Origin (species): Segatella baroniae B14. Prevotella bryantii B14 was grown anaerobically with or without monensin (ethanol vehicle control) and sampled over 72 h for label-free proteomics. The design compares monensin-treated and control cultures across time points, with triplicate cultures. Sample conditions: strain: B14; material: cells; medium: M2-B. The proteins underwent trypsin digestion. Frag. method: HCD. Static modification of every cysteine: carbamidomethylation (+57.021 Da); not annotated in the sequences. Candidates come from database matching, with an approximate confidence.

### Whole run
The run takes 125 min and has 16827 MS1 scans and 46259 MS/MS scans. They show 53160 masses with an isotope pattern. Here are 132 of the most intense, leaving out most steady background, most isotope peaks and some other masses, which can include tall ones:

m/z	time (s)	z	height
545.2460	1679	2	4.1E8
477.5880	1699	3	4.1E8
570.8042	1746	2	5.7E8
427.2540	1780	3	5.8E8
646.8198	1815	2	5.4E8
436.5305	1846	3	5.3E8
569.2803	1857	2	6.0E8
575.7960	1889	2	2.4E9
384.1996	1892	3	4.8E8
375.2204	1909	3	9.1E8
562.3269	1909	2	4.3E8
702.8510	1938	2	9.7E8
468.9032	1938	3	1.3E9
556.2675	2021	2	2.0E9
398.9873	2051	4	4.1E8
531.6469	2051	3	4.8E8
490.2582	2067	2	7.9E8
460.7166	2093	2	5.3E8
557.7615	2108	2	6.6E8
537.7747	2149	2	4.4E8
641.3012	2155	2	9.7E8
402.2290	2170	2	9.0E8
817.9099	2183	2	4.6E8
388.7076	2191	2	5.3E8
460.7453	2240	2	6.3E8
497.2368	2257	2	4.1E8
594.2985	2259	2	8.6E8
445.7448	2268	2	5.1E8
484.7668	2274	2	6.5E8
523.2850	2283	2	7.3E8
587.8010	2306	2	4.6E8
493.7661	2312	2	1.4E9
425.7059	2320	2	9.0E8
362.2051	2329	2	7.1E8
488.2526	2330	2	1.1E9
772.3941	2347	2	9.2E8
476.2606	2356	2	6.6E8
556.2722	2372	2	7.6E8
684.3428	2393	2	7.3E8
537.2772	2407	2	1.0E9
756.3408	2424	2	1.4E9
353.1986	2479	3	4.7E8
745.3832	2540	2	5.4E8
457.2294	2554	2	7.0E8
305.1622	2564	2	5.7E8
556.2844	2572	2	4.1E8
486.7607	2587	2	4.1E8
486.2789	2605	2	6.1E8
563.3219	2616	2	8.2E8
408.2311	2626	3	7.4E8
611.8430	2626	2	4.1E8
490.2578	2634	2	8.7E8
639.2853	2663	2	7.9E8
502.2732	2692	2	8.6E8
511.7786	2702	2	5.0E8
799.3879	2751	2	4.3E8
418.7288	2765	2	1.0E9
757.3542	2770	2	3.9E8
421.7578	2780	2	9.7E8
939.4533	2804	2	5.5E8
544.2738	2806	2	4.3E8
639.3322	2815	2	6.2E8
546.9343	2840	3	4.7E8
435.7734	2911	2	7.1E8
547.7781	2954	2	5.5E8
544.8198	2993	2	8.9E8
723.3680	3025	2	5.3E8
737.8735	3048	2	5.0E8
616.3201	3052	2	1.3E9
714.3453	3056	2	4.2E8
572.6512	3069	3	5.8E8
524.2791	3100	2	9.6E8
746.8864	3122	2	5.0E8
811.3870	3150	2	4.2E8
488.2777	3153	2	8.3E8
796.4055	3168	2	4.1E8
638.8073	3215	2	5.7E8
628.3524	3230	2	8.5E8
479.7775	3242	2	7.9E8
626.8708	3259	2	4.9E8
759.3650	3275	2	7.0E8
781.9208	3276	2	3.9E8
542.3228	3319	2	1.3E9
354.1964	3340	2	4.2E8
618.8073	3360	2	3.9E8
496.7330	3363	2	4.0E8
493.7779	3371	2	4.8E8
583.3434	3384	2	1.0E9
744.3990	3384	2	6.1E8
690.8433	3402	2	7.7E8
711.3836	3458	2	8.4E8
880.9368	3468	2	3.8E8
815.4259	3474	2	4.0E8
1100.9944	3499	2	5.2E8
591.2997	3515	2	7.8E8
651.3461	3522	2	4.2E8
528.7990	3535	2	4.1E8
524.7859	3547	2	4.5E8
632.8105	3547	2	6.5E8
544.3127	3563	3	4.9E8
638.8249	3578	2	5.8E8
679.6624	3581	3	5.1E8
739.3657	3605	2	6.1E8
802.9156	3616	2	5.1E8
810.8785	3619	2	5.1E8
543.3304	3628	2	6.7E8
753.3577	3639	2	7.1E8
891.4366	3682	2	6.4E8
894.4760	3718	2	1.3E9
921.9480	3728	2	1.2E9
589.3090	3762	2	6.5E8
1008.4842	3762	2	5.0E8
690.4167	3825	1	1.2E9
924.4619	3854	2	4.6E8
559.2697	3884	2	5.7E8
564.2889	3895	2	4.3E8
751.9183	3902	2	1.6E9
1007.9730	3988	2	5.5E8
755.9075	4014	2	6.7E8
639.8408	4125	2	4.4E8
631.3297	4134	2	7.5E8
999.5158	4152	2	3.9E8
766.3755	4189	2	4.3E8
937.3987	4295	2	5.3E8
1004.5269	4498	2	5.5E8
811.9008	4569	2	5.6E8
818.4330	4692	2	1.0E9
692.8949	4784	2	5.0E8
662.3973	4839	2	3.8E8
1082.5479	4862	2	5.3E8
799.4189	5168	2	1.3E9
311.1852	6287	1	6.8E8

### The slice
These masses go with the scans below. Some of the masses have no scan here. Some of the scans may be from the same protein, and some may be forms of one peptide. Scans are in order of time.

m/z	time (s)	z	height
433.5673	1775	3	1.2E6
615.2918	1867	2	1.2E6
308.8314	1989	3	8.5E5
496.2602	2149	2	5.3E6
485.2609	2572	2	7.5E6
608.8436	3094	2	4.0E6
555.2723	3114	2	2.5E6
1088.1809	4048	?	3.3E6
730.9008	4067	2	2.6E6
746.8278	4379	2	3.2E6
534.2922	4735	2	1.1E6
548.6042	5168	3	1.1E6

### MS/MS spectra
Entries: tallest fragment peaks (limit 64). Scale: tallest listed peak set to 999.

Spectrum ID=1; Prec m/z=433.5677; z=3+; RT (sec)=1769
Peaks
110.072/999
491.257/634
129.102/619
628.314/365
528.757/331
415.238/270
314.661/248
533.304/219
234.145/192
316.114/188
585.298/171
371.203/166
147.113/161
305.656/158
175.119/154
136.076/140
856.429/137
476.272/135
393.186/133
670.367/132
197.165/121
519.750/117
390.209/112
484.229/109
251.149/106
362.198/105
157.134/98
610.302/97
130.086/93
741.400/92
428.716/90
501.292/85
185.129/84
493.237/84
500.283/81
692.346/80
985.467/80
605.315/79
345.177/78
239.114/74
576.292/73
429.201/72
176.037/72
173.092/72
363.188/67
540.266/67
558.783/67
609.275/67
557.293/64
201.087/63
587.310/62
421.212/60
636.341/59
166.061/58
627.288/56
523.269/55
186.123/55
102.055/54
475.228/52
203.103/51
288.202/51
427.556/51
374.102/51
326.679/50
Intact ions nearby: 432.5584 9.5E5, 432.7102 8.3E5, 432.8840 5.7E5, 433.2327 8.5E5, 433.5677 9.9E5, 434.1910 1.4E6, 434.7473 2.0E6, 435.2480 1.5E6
Peptide call: KLAEDLHTNTR with an M+1 precursor, probability 99%
Fragment ions: y1 +R at 175.119, y3 +NT at 390.209, y4 +T at 491.257, y5 +H at 628.314, y5^2+ at 314.661, y6 +L at 741.400, y6^2+ at 371.203, y7 +D at 856.429, y7^2+ at 428.716, y8 +E at 985.467, y8^2+ at 493.237, y9^2+ +A at 528.757, y10^2+ +L at 585.298, b5 at 557.293, y5-18 at 610.302, y5-18^2+ at 305.656, y6-18^2+ at 362.198, y8-18^2+ at 484.229, y9-18^2+ at 519.750, y10-18^2+ at 576.292, b5-17 at 540.266, precursor-17^3+ at 427.556, LA-28 internal at 157.134, AE-28 internal at 173.092, LA internal at 185.129, AE internal at 201.087, HT internal at 239.114, LH internal at 251.149, AED internal at 316.114, LAED internal at 429.201, imm. E at 102.055, imm. H at 110.072

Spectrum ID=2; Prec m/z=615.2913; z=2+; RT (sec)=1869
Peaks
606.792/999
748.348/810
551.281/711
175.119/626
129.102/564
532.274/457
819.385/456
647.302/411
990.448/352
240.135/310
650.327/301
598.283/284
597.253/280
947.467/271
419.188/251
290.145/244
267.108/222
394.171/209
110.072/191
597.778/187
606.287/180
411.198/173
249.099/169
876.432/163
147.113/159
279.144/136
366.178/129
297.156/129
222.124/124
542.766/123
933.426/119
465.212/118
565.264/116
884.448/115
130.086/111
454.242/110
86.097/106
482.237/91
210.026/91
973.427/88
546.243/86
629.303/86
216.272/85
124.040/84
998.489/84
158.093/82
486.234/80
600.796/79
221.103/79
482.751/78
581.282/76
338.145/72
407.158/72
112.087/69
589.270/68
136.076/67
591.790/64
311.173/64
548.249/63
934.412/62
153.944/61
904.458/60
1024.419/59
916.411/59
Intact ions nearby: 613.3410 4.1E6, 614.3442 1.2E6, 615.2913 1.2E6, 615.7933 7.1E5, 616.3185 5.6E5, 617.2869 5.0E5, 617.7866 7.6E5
Peptide call: unknown

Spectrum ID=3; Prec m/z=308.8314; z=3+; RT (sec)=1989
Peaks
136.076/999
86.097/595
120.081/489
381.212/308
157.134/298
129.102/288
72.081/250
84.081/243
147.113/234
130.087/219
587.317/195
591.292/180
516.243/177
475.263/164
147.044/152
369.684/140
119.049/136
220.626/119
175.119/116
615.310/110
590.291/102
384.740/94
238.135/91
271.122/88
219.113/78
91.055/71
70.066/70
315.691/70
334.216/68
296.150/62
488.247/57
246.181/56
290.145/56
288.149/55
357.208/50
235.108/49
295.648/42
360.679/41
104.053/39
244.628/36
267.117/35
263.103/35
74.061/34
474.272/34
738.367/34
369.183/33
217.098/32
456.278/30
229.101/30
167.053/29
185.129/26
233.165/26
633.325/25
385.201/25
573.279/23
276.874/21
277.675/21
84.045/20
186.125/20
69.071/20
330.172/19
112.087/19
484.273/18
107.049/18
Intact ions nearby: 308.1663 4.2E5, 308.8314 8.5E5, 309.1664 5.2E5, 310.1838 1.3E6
Peptide call: YMRPMVK, probability 99%
Fragment ions: y1 +K at 147.113, y1^2+ at 74.061, y2 +V at 246.181, y4 +PM at 474.272, y5^2+ +R at 315.691, y6^2+ +M at 381.212, y1-18 at 129.102, y1-17 at 130.087, a2 at 267.117, MRP internal at 385.201, RPMV internal at 484.273, MRPM internal at 516.243, imm. P at 70.066, imm. V at 72.081, imm. K-17 at 84.081, imm. M at 104.053, imm. R-17 at 112.087, imm. Y at 136.076

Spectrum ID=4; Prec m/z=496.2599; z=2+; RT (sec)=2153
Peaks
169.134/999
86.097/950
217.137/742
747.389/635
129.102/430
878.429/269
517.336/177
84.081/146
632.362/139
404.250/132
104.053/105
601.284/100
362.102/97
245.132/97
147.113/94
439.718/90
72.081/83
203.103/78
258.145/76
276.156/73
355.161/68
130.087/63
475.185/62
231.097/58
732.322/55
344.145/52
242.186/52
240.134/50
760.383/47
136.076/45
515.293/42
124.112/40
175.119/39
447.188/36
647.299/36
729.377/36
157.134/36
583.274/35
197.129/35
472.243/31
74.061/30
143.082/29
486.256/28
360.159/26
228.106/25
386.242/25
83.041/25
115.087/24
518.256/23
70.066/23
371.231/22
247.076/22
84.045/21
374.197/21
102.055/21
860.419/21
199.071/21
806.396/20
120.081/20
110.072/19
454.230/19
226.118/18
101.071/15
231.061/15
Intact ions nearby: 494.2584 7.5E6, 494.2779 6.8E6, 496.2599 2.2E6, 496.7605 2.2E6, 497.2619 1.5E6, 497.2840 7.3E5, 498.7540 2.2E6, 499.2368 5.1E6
Peptide call: LMDDLKEK, probability 99%
Fragment ions: y1 +K at 147.113, y2 +E at 276.156, y3 +K at 404.250, y4 +L at 517.336, y5 +D at 632.362, y6 +D at 747.389, y6^2+ at 374.197, y7 +M at 878.429, y7^2+ at 439.718, b2 +LM at 245.132, b3 +D at 360.159, b4 +D at 475.185, y1-18 at 129.102, y1-17 at 130.087, y2-18 at 258.145, y3-18 at 386.242, y6-18 at 729.377, y7-18 at 860.419, a2 at 217.137, a4 at 447.188, DD internal at 231.061, LK internal at 242.186, MD internal at 247.076, DDL internal at 344.145, MDD internal at 362.102, LKE internal at 371.231, DDLK internal at 472.243, DLKE internal at 486.256, imm. E-18 at 84.045, imm. K-17 at 84.081, imm. L/I at 86.097, imm. E at 102.055, imm. M at 104.053

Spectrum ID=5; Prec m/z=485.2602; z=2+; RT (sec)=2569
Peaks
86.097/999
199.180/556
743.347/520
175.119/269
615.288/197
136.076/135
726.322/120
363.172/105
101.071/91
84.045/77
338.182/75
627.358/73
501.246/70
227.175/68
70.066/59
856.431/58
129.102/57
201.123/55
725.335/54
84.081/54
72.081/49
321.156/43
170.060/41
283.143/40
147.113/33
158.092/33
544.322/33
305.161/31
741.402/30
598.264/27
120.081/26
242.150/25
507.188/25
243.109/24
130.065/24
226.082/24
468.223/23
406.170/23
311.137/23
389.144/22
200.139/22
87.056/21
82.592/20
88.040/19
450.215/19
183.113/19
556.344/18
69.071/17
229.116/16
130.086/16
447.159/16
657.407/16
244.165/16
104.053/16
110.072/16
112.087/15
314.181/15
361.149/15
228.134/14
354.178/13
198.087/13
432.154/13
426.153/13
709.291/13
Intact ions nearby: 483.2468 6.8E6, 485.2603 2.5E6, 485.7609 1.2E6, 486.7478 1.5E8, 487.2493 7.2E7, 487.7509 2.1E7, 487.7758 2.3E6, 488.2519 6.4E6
Peptide call: LIQNYYR, probability 99%
Fragment ions: y1 +R at 175.119, y2 +Y at 338.182, y3 +Y at 501.246, y4 +N at 615.288, y5 +Q at 743.347, y6 +I at 856.431, b2 +LI at 227.175, y1-17 at 158.092, y2-17 at 321.156, y4-17 at 598.264, y5-17 at 726.322, a2 at 199.180, IQ internal at 242.150, QN internal at 243.109, QNY internal at 406.170, imm. Q-17 at 84.045, imm. L/I at 86.097, imm. N at 87.056, imm. Q at 101.071, imm. R-17 at 112.087, imm. Y at 136.076

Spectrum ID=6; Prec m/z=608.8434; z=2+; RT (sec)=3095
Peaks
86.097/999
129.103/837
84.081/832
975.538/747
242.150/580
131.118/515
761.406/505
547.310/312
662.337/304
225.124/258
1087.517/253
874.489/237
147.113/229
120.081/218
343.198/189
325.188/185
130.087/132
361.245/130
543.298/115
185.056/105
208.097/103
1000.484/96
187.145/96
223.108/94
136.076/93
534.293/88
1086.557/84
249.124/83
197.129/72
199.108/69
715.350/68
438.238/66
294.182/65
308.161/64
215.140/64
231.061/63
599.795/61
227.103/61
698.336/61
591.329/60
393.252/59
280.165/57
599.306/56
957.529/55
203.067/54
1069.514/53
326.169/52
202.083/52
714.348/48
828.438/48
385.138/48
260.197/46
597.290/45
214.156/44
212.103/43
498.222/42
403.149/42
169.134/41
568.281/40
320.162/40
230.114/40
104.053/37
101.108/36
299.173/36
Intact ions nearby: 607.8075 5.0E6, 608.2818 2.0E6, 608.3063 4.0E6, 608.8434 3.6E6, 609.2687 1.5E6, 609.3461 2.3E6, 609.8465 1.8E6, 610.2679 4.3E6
Peptide call: LQTIVDGETIK, probability 99%
Fragment ions: y1 +K at 147.113, y2 +I at 260.197, y3 +T at 361.245, y5 +GE at 547.310, y6 +D at 662.337, y7 +V at 761.406, y8 +I at 874.489, y9 +T at 975.538, b2 +LQ at 242.150, b3 +T at 343.198, y1-18 at 129.103, y1-17 at 130.087, y9-18 at 957.529, y10-18^2+ at 543.298, b2-17 at 225.124, b3-18 at 325.188, b3-17 at 326.169, a2 at 214.156, TI-28 internal at 187.145, TI-18 internal at 197.129, QT-18 internal at 212.103, TI internal at 215.140, QT internal at 230.114, DGET internal at 403.149, imm. K-17 at 84.081, imm. L/I at 86.097, imm. K at 101.108

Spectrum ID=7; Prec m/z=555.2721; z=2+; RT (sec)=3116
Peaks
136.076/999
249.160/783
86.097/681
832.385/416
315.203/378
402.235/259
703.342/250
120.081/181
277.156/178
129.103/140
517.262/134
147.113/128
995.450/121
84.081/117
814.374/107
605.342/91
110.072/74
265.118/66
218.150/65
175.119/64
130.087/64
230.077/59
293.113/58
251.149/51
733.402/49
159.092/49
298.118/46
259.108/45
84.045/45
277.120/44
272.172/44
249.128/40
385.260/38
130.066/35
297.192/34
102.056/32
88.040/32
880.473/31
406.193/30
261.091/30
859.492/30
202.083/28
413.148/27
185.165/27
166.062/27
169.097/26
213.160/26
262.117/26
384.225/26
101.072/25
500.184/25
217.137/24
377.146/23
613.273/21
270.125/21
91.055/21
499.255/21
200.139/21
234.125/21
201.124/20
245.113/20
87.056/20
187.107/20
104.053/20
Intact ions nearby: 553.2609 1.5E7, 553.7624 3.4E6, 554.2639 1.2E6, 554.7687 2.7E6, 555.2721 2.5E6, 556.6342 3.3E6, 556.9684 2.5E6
Peptide call: LYEWDSPAK with an M+1 precursor, probability 90%
Fragment ions: y1 +K at 147.113, y2 +A at 218.150, y3 +P at 315.203, y4 +S at 402.235, y5 +D at 517.262, y6 +W at 703.342, y7 +E at 832.385, y8 +Y at 995.450, b2 +LY at 277.156, y1-18 at 129.103, y1-17 at 130.087, y2-18 at 200.139, y2-17 at 201.124, y3-18 at 297.192, y4-18 at 384.225, y5-18 at 499.255, y7-18 at 814.374, a2 at 249.160, PA internal at 169.097, YE-28 internal at 265.118, YE internal at 293.113, imm. E-18 at 84.045, imm. K-17 at 84.081, imm. L/I at 86.097, imm. D at 88.040, imm. E at 102.056, imm. Y at 136.076, imm. W at 159.092
Likely co-fragmented peptide: NDFQGYPLR, charge 2, m/z 555.27; its peaks: y1 at 175.119, b2 at 230.077, b3 at 377.146, y3 at 385.260, y5 at 605.342, y6 at 733.402, y7 at 880.473

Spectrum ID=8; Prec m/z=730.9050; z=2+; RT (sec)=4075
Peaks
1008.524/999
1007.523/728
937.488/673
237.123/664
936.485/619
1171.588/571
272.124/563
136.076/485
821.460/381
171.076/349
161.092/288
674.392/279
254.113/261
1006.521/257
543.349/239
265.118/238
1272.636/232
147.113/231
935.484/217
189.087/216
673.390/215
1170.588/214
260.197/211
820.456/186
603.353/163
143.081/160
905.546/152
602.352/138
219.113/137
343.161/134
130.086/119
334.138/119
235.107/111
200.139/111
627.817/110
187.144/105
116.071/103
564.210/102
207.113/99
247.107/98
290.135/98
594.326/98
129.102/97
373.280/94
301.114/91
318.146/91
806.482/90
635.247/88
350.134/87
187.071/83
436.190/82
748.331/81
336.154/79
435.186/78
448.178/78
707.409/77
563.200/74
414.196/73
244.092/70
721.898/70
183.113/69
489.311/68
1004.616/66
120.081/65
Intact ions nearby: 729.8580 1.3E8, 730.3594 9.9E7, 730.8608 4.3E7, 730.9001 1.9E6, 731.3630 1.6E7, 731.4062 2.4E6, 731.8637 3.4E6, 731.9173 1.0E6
Peptide call: QVGEEYVIPSVLK, probability 50%
Fragment ions: y1 +K at 147.113, y2 +L at 260.197, y5 +PSV at 543.349, b4 at 414.196, y1-18 at 129.102, y1-17 at 130.086, a2 at 200.139, precursor-18^2+ at 721.898, imm. Y at 136.076
Likely co-fragmented peptide: TSTYADFANDIIK, charge 2, m/z 729.86; its peaks: b2 at 189.087, b3 at 290.135, y3 at 373.280, y5 at 602.352, y6 at 673.390, y7 at 820.456, y8 at 935.484, y9 at 1006.521

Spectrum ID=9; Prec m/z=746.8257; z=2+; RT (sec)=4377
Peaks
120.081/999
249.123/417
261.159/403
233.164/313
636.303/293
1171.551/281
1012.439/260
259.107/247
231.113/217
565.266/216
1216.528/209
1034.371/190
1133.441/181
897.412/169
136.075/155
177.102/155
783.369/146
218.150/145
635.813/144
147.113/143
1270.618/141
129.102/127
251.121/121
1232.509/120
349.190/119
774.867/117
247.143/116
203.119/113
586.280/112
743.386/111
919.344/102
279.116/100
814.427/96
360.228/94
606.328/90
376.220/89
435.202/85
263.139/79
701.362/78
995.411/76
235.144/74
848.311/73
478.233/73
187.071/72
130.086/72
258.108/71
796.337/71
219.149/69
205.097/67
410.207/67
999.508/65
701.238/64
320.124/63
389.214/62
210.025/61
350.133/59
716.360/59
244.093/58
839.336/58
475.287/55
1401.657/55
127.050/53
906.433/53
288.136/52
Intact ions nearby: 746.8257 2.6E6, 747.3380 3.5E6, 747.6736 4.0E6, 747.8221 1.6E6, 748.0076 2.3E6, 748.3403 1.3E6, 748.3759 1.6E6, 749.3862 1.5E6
Peptide call: EFGFDNFASEMAK, probability 99%
Fragment ions: y1 +K at 147.113, y2 +A at 218.150, y3 +M at 349.190, y4 +E at 478.233, y5 +S at 565.266, y6 +A at 636.303, y7 +F at 783.369, y8 +N at 897.412, y9 +D at 1012.439, y11 +GF at 1216.528, y1-18 at 129.102, y1-17 at 130.086, y9-17 at 995.411, b2-18 at 259.107, b7-18 at 839.336, a2 at 249.123, FG-28 internal at 177.102, FG internal at 205.097, GFD internal at 320.124, imm. F at 120.081
Likely co-fragmented peptide: GDAGEYVFMVGDNAAHMVGTAK, charge 3, m/z 747.34; its peaks: b3 at 244.093, y4 at 376.220, y5 at 475.287, y6 at 606.328, y7 at 743.386, y8 at 814.427, y10 at 999.508, y12 at 1171.551, y13 at 1270.618, y14 at 1401.657

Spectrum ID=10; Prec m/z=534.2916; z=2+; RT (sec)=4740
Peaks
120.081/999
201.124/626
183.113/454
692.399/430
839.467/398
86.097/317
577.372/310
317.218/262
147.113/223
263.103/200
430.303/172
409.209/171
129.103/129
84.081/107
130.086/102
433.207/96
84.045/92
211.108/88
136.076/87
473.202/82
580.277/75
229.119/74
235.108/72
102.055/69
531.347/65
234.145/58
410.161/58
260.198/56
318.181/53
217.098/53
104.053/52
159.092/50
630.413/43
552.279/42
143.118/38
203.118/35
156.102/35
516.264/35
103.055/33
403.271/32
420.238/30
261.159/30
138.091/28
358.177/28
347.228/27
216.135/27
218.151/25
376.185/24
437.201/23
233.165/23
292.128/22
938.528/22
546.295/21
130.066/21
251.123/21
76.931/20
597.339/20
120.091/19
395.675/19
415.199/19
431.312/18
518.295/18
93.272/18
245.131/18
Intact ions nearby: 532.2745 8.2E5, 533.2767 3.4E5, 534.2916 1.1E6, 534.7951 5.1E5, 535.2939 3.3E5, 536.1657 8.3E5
Peptide call: EVFDFLGIK, probability 99%
Fragment ions: y1 +K at 147.113, y2 +I at 260.198, y3 +G at 317.218, y4 +L at 430.303, y5 +F at 577.372, y6 +D at 692.399, y7 +F at 839.467, y7^2+ at 420.238, y8 +V at 938.528, b2 +EV at 229.119, b3 +F at 376.185, y1-18 at 129.103, y1-17 at 130.086, b2-18 at 211.108, b3-18 at 358.177, b4-18 at 473.202, a1 at 102.055, a2 at 201.124, FL-28 internal at 233.165, FD-28 internal at 235.108, FL internal at 261.159, FD internal at 263.103, FLG internal at 318.181, DFLG internal at 433.207, imm. E-18 at 84.045, imm. K-17 at 84.081, imm. L/I at 86.097, imm. F at 120.081

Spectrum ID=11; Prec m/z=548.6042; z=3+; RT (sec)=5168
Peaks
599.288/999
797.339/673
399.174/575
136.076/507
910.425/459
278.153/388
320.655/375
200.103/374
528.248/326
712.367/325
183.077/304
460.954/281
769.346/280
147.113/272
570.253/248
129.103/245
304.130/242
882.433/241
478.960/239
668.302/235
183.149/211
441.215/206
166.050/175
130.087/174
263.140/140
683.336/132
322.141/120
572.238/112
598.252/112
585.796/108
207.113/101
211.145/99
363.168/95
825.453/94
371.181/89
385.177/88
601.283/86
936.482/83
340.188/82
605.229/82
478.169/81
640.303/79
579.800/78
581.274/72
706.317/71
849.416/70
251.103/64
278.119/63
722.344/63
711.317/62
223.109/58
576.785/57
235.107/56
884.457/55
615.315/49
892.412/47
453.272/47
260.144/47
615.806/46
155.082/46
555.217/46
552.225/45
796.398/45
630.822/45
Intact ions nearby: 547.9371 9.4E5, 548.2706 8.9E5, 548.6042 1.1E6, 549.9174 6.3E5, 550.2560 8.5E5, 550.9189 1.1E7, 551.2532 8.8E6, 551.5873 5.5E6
Peptide call: no confident match

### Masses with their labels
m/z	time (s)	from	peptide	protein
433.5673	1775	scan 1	KLAEDLHTNTR with an M+1 precursor	Putative response regulator (D8DXT5)
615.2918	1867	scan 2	unassigned	-
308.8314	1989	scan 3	YMRPMVK	nuoCD
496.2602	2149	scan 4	LMDDLKEK	Putative response regulator (D8DXT5)
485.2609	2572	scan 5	LIQNYYR	nuoCD
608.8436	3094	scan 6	LQTIVDGETIK	nuoCD
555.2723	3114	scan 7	LYEWDSPAK with an M+1 precursor	Uncharacterized protein (D8DWZ9)
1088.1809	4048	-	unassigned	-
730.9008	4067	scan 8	QVGEEYVIPSVLK (uncertain)	nuoCD, if the peptide is right
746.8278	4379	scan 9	EFGFDNFASEMAK	nuoCD
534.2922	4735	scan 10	EVFDFLGIK	nuoCD
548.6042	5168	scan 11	unassigned	-

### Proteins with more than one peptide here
- Scans 1 and 4: 2 peptides of Putative response regulator (PBR_0118, D8DXT5, Segatella baroniae). These scans cover residues 24-31 and 51-61 of its 158 residues.
- Scans 3, 5, 6, 9 and 10: 5 peptides of NADH dehydrogenase I, d subunit (nuoCD, D8DWN9, Segatella baroniae). These scans cover residues 7-19, 89-97, 183-193, 308-314 and 336-342 of its 524 residues. Scan 8 may belong here too.